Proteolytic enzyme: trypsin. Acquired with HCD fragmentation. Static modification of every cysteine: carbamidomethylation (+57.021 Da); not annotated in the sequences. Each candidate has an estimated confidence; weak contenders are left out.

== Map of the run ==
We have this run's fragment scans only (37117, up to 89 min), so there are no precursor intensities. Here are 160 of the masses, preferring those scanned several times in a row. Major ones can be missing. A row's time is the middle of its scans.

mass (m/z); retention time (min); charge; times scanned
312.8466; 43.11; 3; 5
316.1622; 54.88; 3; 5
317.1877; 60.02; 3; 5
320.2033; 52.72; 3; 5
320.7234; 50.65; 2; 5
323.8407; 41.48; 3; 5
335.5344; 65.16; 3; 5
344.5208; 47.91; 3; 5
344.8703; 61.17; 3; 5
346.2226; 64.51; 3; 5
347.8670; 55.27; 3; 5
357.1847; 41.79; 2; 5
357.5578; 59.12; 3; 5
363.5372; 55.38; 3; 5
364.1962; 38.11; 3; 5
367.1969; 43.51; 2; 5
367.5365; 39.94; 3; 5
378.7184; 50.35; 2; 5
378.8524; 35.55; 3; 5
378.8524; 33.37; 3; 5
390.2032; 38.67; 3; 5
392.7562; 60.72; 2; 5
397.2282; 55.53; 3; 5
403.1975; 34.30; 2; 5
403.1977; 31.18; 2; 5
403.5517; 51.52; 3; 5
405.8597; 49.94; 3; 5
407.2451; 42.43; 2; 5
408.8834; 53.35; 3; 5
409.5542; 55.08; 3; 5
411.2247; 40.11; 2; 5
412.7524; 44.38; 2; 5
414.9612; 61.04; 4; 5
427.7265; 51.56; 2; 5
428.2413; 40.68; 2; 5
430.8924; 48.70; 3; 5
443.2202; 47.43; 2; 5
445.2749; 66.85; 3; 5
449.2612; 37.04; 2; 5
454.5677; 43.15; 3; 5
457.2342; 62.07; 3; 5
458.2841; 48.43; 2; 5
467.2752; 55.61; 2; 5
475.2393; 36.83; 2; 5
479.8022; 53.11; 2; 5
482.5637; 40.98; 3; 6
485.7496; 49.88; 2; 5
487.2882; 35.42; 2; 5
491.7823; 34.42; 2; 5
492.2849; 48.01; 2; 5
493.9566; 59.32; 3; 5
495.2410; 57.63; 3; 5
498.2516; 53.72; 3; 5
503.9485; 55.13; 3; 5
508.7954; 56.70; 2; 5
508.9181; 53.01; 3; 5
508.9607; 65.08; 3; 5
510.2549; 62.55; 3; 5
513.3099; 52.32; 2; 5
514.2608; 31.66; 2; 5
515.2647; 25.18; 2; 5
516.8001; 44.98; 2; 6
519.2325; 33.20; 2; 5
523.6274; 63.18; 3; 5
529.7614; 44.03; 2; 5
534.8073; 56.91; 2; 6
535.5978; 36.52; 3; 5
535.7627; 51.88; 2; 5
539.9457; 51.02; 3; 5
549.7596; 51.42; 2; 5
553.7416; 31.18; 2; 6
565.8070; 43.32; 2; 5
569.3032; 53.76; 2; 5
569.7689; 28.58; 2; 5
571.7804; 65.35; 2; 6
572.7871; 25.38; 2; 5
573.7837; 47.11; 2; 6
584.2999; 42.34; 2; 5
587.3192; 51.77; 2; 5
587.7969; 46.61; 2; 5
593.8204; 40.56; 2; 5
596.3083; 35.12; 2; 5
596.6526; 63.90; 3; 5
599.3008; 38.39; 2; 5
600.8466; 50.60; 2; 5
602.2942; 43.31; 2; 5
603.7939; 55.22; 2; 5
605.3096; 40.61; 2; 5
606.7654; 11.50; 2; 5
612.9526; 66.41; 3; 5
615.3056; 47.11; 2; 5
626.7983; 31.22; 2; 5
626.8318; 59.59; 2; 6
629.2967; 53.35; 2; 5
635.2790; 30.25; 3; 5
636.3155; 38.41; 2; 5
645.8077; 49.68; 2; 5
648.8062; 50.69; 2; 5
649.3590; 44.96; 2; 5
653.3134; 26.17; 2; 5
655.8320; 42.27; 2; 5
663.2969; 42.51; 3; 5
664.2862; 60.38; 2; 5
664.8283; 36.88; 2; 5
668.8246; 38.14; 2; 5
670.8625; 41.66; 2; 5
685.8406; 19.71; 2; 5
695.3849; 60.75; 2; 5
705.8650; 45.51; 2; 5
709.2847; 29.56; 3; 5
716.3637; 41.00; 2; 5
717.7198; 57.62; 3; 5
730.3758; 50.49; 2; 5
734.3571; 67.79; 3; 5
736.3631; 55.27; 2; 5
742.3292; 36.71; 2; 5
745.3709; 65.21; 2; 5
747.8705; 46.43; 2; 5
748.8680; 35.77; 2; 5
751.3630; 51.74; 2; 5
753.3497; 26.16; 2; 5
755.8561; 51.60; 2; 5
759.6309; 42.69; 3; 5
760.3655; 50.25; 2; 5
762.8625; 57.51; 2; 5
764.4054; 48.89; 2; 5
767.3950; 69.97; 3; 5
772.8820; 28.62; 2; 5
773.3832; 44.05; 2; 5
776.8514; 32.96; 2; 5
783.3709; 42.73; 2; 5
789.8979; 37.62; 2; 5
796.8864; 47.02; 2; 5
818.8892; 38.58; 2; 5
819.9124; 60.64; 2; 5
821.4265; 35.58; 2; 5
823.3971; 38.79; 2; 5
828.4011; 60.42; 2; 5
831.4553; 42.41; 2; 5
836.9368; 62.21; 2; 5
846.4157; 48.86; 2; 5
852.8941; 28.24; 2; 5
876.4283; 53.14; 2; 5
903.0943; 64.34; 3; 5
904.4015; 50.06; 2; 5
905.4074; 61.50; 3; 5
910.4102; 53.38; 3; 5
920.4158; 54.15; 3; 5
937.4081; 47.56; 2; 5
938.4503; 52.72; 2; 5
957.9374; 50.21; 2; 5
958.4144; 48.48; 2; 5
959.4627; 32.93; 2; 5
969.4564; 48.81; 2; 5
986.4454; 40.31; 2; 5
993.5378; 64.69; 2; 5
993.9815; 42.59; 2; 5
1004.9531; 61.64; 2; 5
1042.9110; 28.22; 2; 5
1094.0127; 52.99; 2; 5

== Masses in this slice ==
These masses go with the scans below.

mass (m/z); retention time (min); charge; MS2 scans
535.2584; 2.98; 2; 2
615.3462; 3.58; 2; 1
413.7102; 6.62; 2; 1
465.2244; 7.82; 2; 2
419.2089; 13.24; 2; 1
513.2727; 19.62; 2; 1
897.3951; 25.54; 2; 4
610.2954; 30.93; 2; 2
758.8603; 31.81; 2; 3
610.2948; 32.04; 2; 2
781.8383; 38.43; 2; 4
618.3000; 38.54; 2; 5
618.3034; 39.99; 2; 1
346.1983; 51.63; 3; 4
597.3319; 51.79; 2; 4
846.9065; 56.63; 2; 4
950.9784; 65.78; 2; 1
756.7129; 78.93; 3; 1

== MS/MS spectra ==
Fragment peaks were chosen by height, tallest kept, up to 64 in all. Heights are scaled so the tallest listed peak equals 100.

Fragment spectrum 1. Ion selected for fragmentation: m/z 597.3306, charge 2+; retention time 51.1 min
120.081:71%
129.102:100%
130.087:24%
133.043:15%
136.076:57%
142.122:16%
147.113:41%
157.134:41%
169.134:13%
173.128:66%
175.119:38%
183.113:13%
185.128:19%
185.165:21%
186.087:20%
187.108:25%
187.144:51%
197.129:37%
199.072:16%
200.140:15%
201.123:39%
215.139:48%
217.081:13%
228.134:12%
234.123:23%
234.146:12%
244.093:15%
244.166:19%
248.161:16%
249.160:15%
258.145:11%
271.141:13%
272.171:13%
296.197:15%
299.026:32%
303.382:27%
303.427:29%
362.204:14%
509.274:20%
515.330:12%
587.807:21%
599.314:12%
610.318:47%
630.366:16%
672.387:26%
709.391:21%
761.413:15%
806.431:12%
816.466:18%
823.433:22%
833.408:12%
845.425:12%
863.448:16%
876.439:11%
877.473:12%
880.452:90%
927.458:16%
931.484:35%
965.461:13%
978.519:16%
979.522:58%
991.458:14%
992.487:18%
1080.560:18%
ID: LTVGNVTFQSK [99%]
Peak labels:
  129.10 y1-H2O
  880.45 y8
  120.08 imm. F
  979.52 y9
  187.14 a2
  215.14 b2
  610.32 y5
  147.11 y1
  197.13 b2-H2O
  130.09 y1-NH3
  823.43 y7
  709.39 y6
  509.27 y4
  1080.56 y10
  296.20 b3-H2O
  362.20 y3
  271.14 int VGN
  234.15 y2
  258.15 int TVG

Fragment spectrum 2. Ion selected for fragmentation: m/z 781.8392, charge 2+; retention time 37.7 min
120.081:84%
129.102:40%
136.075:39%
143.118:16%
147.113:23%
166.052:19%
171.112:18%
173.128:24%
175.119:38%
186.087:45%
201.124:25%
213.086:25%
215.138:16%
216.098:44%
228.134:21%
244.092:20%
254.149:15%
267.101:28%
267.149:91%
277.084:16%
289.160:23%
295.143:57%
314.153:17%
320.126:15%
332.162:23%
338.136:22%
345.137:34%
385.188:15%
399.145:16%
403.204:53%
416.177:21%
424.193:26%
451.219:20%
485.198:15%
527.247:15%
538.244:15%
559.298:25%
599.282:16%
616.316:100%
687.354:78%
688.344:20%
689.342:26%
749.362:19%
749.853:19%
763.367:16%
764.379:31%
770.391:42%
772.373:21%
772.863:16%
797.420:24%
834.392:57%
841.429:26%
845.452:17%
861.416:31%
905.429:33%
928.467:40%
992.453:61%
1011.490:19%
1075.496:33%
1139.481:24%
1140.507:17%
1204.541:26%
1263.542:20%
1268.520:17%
ID: FFEM(+15.99)SAM(+15.99)AGGVNNR [99%]
Peak labels:
  616.32 y6
  267.15 a2
  120.08 imm. F
  687.35 y7
  992.45 y10
  295.14 b2
  834.39 y8
  403.20 y3
  186.09 int AGG
  770.39 y8-CH4SO
  175.12 y1
  1075.50 y11-CH4SO
  905.43 y9
  1204.54 y12-CH4SO
  841.43 y9-CH4SO
  424.19 b3
  559.30 y5
  1139.48 y11
  289.16 y2
  1268.52 y12
  277.08 int EM(+15.99)
  599.28 y6-NH3

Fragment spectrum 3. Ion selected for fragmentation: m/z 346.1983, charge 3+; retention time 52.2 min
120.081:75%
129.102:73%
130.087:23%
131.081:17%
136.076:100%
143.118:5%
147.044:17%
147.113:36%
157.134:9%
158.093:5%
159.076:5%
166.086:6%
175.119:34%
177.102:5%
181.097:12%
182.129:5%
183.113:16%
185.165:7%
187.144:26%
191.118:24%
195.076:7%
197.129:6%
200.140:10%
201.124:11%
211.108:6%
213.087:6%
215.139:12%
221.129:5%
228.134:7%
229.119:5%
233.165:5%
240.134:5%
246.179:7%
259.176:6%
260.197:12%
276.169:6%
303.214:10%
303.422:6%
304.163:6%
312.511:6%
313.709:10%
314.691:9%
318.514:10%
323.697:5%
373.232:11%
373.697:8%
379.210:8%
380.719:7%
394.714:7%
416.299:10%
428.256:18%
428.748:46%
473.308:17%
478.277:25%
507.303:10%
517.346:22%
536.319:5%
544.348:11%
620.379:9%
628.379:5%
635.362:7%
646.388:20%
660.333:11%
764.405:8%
ID: YQVETLKR [99%]
Peak labels:
  136.08 imm. Y
  428.75 y7-NH3^2
  175.12 y1
  517.35 y4
  646.39 y5
  428.26 y7-H2O^2
  373.23 y6^2
  303.21 y2
  200.14 y3-NH3^2
  416.30 y3
  314.69 y5-H2O^2
  259.18 y4^2
  323.70 y5^2
  158.09 y1-NH3
  628.38 y5-H2O

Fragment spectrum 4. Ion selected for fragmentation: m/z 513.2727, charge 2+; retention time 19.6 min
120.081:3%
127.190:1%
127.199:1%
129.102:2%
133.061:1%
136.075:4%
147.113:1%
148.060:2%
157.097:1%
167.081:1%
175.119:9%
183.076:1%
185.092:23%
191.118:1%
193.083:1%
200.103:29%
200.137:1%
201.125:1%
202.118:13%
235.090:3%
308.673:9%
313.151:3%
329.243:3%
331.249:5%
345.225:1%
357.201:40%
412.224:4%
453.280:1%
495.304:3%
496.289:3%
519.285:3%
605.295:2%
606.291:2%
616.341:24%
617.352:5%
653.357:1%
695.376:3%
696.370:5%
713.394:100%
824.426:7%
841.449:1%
ID: (+42.01)-AAQPPSSAVR [95%]
Peak labels:
  713.39 y7
  357.20 y7^2
  200.10 int AQ
  616.34 y6
  185.09 b2
  308.67 y6^2
  175.12 y1
  824.43 y8-NH3
  696.37 y7-NH3
  412.22 y8-H2O^2
  519.29 y5
  313.15 b3
  841.45 y8
  157.10 a2
  167.08 b2-H2O
  345.23 y3

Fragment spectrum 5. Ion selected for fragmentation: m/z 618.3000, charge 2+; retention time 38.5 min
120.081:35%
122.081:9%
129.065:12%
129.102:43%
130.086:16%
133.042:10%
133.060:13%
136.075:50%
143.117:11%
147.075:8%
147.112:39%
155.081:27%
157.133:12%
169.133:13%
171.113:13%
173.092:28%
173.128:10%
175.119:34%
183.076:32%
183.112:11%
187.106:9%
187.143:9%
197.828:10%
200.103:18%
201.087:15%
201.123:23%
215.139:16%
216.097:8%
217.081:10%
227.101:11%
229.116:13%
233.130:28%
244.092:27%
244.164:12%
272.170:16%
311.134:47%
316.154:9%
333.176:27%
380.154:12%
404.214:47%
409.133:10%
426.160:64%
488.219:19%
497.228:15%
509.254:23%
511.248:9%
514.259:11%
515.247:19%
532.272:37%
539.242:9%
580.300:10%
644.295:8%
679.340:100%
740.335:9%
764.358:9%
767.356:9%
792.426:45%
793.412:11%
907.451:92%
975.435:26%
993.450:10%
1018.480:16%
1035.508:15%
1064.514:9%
ID: EAQDLFQAGEK [99%]
Peak labels:
  679.34 y6
  907.45 y8
  426.16 b4-H2O
  404.21 y4
  311.13 b3-H2O
  792.43 y7
  129.10 y1-H2O
  147.11 y1
  532.27 y5
  120.08 imm. F
  183.08 b2-H2O
  173.09 a2
  244.09 int QD
  333.18 y3
  509.25 y9-H2O^2
  201.12 int DL-CO
  515.25 y5-NH3
  200.10 int AQ
  130.09 y1-NH3
  1018.48 y9-NH3
  1035.51 y9
  201.09 b2
  229.12 int DL
  129.07 int AG
  514.26 y5-H2O
  316.15 y3-NH3
  539.24 b5-H2O
  216.10 int QD-CO

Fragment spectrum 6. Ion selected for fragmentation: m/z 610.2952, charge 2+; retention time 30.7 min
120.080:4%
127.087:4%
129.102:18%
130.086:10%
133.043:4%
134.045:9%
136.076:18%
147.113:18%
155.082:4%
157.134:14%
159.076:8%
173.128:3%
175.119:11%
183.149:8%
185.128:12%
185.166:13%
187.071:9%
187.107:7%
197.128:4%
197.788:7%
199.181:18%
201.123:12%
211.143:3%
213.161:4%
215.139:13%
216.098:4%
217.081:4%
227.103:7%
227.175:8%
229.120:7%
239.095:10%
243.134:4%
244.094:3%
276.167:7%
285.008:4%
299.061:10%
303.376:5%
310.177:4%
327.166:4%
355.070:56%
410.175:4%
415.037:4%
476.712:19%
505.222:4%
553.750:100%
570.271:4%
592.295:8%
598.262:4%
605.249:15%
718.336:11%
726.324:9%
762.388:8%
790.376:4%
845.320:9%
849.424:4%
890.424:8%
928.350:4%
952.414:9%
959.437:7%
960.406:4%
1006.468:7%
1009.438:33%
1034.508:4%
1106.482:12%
ID: IPGPEQCYGAK [99%]
Peak labels:
  553.75 y10^2
  1009.44 y9
  476.71 y8^2
  136.08 imm. Y
  147.11 y1
  129.10 y1-H2O
  201.12 y2-NH3
  1106.48 y10
  130.09 y1-NH3
  726.32 y6
  952.41 y8
  183.15 a2
  505.22 y9^2
  598.26 y5
  133.04 imm. C(cam)
  211.14 b2

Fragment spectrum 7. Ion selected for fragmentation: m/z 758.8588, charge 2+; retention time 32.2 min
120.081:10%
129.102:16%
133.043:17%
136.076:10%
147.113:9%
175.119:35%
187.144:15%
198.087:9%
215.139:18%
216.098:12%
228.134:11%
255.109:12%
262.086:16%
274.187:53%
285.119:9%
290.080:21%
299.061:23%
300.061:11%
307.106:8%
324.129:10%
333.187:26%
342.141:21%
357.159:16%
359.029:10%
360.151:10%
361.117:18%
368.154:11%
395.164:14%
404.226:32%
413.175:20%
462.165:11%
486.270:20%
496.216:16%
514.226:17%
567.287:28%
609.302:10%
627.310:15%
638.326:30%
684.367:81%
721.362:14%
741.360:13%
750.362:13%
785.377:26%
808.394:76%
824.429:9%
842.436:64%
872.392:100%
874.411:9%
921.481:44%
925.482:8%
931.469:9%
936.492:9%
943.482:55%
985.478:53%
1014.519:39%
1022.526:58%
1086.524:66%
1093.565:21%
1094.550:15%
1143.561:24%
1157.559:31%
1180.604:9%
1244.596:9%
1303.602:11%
ID: AGSGSATLSM(+15.99)AYAGTR [99%]
Peak labels:
  872.39 y8
  808.39 y8-CH4SO
  1086.52 y10
  1022.53 y10-CH4SO
  985.48 y9
  921.48 y9-CH4SO
  175.12 y1
  404.23 y4
  1157.56 y11
  638.33 y6
  567.29 y5
  333.19 y3
  342.14 b5-H2O
  1093.57 y11-CH4SO
  413.18 b6-H2O
  514.23 b7-H2O
  627.31 b8-H2O
  721.36 y7-CH4SO
  255.11 b4-H2O
  216.10 b3
  360.15 b5
  136.08 imm. Y
  198.09 b3-H2O
  1244.60 y12

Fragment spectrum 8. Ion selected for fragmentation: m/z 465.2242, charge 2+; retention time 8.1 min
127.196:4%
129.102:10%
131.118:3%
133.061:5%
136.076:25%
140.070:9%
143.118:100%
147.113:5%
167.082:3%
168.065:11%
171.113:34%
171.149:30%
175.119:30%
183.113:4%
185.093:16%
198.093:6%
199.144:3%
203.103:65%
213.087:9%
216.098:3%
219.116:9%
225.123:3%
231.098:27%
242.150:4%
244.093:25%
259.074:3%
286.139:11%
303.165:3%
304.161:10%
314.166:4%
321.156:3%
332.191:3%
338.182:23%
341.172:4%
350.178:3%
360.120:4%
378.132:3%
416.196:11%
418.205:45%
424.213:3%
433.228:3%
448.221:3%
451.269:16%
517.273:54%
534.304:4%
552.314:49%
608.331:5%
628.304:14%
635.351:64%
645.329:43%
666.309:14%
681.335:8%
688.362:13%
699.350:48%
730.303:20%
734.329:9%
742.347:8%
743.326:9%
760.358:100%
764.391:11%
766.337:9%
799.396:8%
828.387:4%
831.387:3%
ID: TEM(+15.99)TIYR [99%]
Peak labels:
  203.10 a2
  635.35 y5-CH4SO
  552.31 y4
  699.35 y5
  175.12 y1
  231.10 b2
  136.08 imm. Y
  338.18 y2
  451.27 y3
  764.39 y6-CH4SO
  213.09 b2-H2O
  681.34 y5-H2O
  534.30 y4-H2O
  341.17 y5-H2O^2
  828.39 y6
  360.12 b3-H2O
  350.18 y5^2
  378.13 b3
  321.16 y2-NH3

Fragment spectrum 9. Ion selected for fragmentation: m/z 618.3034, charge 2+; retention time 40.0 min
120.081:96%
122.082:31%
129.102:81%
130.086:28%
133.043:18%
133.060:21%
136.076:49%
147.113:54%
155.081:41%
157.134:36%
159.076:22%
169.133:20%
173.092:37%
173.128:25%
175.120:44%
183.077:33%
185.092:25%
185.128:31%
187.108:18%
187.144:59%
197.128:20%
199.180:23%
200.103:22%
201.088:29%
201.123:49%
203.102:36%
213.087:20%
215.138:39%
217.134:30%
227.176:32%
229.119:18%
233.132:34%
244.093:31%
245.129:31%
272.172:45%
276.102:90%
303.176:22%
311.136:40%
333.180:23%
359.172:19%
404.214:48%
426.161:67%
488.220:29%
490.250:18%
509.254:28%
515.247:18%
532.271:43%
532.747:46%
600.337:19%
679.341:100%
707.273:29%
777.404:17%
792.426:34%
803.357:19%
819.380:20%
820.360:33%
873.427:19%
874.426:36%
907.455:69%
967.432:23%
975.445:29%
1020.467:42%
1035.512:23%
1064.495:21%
The same precursor as scan 5. Shared peaks include that scan's y1, y3, y4, y5, y6, y7, y8 and y9.
ID: EAQDLFQAGEK [90%]
Peak labels:
  679.34 y6
  120.08 imm. F
  129.10 y1-H2O
  907.46 y8
  426.16 b4-H2O
  147.11 y1
  404.21 y4
  532.27 y5
  311.14 b3-H2O
  173.09 a2
  792.43 y7
  183.08 b2-H2O
  201.09 b2
  130.09 y1-NH3
  509.25 y9-H2O^2
  1035.51 y9
  333.18 y3
  515.25 y5-NH3

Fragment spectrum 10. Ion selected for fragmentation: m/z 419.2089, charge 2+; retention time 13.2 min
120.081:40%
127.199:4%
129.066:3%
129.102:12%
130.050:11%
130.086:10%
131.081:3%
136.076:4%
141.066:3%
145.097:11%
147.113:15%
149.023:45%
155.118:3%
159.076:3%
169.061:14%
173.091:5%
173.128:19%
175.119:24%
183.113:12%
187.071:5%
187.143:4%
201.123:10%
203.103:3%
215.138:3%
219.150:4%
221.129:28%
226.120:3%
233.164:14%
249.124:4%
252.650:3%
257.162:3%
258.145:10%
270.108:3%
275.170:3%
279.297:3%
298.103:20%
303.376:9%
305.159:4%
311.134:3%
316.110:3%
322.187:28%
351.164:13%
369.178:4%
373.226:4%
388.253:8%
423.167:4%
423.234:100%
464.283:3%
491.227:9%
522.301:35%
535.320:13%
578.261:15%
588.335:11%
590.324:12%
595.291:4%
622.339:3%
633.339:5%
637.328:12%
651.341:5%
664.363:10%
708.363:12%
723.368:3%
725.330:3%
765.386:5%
ID: EGEVTFR [99%]
Peak labels:
  423.23 y3
  120.08 imm. F
  522.30 y4
  221.13 int TF-CO
  322.19 y2
  175.12 y1
  298.10 b3-H2O
  173.13 int VT-CO
  169.06 b2-H2O
  708.36 y6
  183.11 int VT-H2O
  201.12 int VT
  633.34 y5-H2O
  187.07 b2
  651.34 y5
  305.16 y2-NH3
  249.12 int TF
  159.08 a2
  316.11 b3
  252.65 y4-H2O^2

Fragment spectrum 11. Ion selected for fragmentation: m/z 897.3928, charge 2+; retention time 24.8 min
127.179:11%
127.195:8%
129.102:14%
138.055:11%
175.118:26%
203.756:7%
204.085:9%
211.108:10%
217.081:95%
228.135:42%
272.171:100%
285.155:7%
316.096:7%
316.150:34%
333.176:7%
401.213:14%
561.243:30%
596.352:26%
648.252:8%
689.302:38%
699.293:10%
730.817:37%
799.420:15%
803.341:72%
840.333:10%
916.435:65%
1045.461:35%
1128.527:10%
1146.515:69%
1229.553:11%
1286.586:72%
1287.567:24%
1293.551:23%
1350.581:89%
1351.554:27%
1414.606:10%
ID: SEVQGM(+15.99)TELNQCEPR [99%]
Peak labels:
  272.17 y2
  217.08 b2
  1350.58 y11
  803.34 y6
  1146.52 y9
  916.44 y7
  228.14 int VQ
  689.30 y5
  730.82 y12-H2O^2
  1045.46 y8
  316.15 b3
  561.24 y4
  175.12 y1
  1293.55 y10
  401.21 y3
  1229.55 y10-CH4SO
  285.16 int VQG

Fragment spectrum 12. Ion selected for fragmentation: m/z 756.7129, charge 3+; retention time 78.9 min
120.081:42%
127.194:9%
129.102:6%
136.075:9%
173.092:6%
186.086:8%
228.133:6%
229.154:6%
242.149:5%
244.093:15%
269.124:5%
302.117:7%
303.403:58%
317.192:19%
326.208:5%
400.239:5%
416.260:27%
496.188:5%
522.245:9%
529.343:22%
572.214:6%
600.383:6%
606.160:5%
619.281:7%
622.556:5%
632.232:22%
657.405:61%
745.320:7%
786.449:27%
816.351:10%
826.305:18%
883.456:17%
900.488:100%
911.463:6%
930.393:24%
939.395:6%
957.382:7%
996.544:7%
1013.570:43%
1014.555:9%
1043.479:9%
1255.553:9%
ID: (-17.03)-QTPGM(+15.99)SGADLANLLNEGAIVAAR [90%]
Peak labels:
  900.49 y9
  657.41 y7
  1013.57 y10
  786.45 y8
  416.26 y4
  529.34 y5
  317.19 y3
  826.31 b9-H2O
  883.46 y9-NH3
  244.09 int NE
  1255.55 b13
  186.09 int AN
  957.38 b10
  996.54 y10-NH3
  302.12 int PGM(+15.99)
  600.38 y6
  939.40 b10-H2O
  228.13 int NL
  496.19 b5-H2O
  242.15 int GAI

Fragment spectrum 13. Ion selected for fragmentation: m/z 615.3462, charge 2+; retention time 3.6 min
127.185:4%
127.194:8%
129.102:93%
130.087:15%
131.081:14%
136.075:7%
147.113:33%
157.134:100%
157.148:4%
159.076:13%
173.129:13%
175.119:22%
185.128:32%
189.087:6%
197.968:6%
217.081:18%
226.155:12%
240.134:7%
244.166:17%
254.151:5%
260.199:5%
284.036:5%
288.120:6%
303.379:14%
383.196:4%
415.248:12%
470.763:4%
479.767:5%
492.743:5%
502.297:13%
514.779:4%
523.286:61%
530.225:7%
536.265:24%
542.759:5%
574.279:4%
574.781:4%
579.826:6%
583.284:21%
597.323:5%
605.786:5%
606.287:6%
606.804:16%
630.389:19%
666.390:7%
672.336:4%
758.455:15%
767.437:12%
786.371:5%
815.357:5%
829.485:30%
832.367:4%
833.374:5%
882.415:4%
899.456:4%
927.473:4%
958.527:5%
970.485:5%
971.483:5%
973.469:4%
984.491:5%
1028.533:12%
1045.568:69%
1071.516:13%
ID: AISEAQKQNLK [99%]
Peak labels:
  157.13 a2
  129.10 y1-H2O
  1045.57 y9
  523.29 y9^2
  147.11 y1
  185.13 b2
  829.49 y7
  583.28 b6-NH3
  630.39 y5
  217.08 int SE
  244.17 a3
  758.46 y6
  130.09 y1-NH3
  502.30 y4
  415.25 y7^2
  1028.53 y9-NH3
  189.09 int SE-CO
  579.83 y10^2
  288.12 int SEA
  958.53 y8
  479.77 y8^2
  971.48 b9+i
  970.49 b9
  254.15 b3-H2O
  260.20 y2
  470.76 y8-H2O^2
  383.20 b4-H2O
  514.78 y9-NH3^2

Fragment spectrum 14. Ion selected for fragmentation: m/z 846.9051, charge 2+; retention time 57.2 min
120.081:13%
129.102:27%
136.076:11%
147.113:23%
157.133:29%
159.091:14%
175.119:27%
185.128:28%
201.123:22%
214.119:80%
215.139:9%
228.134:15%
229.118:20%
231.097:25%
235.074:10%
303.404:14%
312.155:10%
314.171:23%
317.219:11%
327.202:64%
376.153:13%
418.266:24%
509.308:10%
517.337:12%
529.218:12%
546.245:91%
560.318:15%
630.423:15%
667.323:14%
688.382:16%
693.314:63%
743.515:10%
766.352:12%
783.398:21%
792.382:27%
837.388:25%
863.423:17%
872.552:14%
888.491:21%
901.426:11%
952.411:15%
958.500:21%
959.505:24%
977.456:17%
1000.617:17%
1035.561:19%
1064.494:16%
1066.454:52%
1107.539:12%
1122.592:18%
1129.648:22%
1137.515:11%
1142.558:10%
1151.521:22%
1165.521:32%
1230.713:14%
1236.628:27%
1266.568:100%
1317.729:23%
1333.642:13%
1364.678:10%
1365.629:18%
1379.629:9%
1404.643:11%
ID: AIELDSSNAVFPCNR [99%]
Peak labels:
  546.25 y4
  693.31 y5
  157.13 a2
  185.13 b2
  175.12 y1
  792.38 y6
  314.17 b3
  1151.52 y10
  977.46 y8
  863.42 y7
  1064.49 y9
  120.08 imm. F
  529.22 y4-NH3
  1404.64 b13
  901.43 b9
  1379.63 y12

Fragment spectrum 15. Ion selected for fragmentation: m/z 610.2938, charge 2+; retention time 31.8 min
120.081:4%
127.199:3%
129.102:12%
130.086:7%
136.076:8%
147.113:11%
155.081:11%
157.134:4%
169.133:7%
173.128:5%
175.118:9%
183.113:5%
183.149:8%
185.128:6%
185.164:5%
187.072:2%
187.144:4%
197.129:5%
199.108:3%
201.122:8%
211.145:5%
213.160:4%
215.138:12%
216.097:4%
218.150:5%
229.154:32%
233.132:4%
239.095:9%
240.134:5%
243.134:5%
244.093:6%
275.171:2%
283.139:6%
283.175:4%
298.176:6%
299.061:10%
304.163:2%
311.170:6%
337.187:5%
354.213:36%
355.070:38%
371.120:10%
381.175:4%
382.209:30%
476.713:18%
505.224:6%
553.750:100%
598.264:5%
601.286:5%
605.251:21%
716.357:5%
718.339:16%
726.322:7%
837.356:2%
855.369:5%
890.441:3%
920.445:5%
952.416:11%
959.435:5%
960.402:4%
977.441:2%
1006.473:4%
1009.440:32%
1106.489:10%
The same precursor as scan 6. Recurring here: scan 6's y5, y6, y8, y8^2, y9, y9^2, y10 and y10^2.
ID: IPGPEQCYGAK [99%]
Peak labels:
  553.75 y10^2
  1009.44 y9
  476.71 y8^2
  129.10 y1-H2O
  147.11 y1
  952.42 y8
  1106.49 y10
  201.12 y2-NH3
  136.08 imm. Y
  183.15 a2
  130.09 y1-NH3
  726.32 y6
  505.22 y9^2
  598.26 y5
  211.15 b2
  855.37 y7
  601.29 prec-H2O^2
  218.15 y2
  381.18 int PGPE
  275.17 y3
  837.36 y7-H2O

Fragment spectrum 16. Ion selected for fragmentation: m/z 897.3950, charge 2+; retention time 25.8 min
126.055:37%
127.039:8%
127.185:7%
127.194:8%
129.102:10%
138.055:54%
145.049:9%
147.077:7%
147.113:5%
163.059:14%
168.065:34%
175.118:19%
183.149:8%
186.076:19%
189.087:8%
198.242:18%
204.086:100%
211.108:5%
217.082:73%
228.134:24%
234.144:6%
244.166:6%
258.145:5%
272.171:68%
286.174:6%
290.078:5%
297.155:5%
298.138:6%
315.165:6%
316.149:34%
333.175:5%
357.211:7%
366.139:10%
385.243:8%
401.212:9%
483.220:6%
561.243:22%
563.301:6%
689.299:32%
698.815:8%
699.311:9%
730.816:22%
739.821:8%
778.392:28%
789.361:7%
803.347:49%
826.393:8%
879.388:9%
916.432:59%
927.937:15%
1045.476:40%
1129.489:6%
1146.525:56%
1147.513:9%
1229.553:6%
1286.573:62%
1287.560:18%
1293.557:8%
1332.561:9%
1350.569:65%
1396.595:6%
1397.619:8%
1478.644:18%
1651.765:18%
Same precursor as scan 11. The peaks in common include scan 11's y4, y5, y6, y7, y8, y9, y10 and y11.
ID: SEVQGM(+15.99)TELNQCEPR [99%]
Peak labels:
  217.08 b2
  272.17 y2
  1350.57 y11
  1286.57 y11-CH4SO
  916.43 y7
  1146.53 y9
  803.35 y6
  1045.48 y8
  316.15 b3
  689.30 y5
  228.13 int VQ
  561.24 y4
  730.82 y12-H2O^2
  175.12 y1
  1478.64 y12
  401.21 y3
  1332.56 y11-H2O
  739.82 y12^2
  189.09 a2
  1293.56 y10
  789.36 y13^2
  483.22 b5-H2O
  1229.55 y10-CH4SO
  1129.49 y9-NH3
  298.14 b3-H2O
  290.08 int CE

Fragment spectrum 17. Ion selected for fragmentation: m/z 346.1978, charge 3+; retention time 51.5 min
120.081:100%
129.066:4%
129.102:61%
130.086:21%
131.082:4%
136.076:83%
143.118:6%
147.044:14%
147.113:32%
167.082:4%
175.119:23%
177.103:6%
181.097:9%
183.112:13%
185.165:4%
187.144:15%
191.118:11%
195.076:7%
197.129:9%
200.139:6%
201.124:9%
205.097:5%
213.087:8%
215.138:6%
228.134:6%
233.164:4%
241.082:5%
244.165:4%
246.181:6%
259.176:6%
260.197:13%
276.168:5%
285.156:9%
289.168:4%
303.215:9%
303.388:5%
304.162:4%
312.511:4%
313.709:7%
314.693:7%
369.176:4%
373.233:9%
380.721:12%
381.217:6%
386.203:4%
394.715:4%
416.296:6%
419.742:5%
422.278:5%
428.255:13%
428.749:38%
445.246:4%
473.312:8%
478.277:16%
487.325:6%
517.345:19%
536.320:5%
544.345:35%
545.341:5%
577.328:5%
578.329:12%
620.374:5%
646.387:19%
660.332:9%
Same precursor as scan 3. Shared peaks include scan 3's y1, y2, y3, y4, y4^2, y5 and y6^2.
ID: YQVETLKR [99%]
Peak labels:
  136.08 imm. Y
  428.75 y7-NH3^2
  175.12 y1
  517.35 y4
  646.39 y5
  428.26 y7-H2O^2
  303.22 y2
  373.23 y6^2
  314.69 y5-H2O^2
  200.14 y3-NH3^2
  416.30 y3
  259.18 y4^2

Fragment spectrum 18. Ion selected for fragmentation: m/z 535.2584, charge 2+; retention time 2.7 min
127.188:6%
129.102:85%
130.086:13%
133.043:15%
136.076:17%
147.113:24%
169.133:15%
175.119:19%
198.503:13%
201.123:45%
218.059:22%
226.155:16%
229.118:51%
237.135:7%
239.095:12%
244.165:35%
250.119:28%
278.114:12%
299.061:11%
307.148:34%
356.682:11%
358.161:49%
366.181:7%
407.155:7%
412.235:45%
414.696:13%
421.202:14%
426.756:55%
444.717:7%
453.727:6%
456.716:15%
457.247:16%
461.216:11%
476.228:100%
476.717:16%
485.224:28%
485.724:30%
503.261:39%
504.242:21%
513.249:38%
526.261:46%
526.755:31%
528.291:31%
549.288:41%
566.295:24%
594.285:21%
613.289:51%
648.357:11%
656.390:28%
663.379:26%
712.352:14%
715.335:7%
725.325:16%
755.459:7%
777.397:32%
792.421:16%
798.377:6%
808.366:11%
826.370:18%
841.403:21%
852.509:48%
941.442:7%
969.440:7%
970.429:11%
ID: VEEVHPM(+15.99)GR [99%]
Peak labels:
  476.23 y4
  613.29 y5
  229.12 b2
  358.16 b3
  526.26 prec-H2O^2
  201.12 a2
  549.29 y5-CH4SO
  503.26 prec-CH4SO^2
  307.15 y5^2
  777.40 y7-CH4SO
  485.72 y8^2
  566.30 a5
  841.40 y7
  594.29 b5
  175.12 y1
  476.72 y8-H2O^2
  712.35 y6
  421.20 y7^2
  648.36 y6-CH4SO
  356.68 y6^2
  970.43 y8
  453.73 y8-CH4SO^2

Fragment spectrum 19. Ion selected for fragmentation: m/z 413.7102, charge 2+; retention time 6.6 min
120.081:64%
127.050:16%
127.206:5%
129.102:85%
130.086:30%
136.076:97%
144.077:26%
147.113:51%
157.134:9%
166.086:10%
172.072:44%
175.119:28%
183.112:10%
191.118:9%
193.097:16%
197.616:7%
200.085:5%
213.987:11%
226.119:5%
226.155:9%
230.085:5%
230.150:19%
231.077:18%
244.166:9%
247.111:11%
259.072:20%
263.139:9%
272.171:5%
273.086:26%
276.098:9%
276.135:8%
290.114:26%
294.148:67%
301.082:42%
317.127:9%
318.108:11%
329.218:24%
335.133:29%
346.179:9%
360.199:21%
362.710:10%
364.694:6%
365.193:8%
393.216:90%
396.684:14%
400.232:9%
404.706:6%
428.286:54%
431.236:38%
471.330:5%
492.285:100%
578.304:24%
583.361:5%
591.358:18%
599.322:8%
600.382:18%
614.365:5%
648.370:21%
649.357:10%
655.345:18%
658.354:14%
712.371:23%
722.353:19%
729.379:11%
ID: NGYVVM(+15.99)K [99%]
Peak labels:
  492.29 y4
  136.08 imm. Y
  393.22 y3
  129.10 y1-H2O
  294.15 y2
  428.29 y4-CH4SO
  147.11 y1
  172.07 b2
  130.09 y1-NH3
  335.13 b3
  144.08 a2
  329.22 y3-CH4SO
  712.37 y6
  648.37 y6-CH4SO
  230.15 y2-CH4SO
  655.35 y5
  247.11 int VM(+15.99)
  318.11 b3-NH3
  346.18 int VVM(+15.99)
  317.13 b3-H2O
  263.14 int YV
  276.14 y2-H2O
  404.71 prec-H2O^2

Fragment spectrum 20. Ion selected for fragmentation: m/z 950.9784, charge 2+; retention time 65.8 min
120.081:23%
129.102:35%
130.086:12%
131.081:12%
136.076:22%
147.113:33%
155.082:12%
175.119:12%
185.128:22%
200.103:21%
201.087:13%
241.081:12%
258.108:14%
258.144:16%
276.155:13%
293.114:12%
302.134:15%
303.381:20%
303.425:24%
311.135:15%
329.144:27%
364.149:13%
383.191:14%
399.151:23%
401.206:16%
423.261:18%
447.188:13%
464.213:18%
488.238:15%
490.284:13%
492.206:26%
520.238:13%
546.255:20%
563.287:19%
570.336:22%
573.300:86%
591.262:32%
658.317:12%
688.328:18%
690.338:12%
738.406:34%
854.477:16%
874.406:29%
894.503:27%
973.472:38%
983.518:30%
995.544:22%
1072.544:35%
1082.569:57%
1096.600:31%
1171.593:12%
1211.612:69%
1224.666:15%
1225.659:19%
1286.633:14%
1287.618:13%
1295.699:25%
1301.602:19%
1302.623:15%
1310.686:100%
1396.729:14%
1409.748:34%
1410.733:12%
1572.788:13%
ID: IAVGSDADVVVWDPEATR as its M+1 isotope [99%]
Peak labels:
  573.30 y5
  973.47 y8
  1072.54 y9
  874.41 y7
  185.13 b2
  688.33 y6
  1286.63 y11
  175.12 y1

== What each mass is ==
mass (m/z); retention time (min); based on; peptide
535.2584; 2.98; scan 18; VEEVHPM(+15.99)GR
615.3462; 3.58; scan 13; AISEAQKQNLK
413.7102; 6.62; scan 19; NGYVVM(+15.99)K
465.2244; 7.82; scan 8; TEM(+15.99)TIYR
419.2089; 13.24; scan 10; EGEVTFR
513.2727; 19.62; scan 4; (+42.01)-AAQPPSSAVR
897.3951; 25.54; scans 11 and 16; SEVQGM(+15.99)TELNQCEPR
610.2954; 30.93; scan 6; IPGPEQCYGAK
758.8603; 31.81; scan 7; AGSGSATLSM(+15.99)AYAGTR
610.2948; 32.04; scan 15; IPGPEQCYGAK
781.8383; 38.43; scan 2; FFEM(+15.99)SAM(+15.99)AGGVNNR
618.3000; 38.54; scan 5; EAQDLFQAGEK
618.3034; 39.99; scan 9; EAQDLFQAGEK
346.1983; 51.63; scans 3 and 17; YQVETLKR
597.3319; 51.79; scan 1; LTVGNVTFQSK
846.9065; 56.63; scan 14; AIELDSSNAVFPCNR
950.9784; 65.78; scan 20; IAVGSDADVVVWDPEATR as its M+1 isotope
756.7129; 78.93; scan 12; (-17.03)-QTPGM(+15.99)SGADLANLLNEGAIVAAR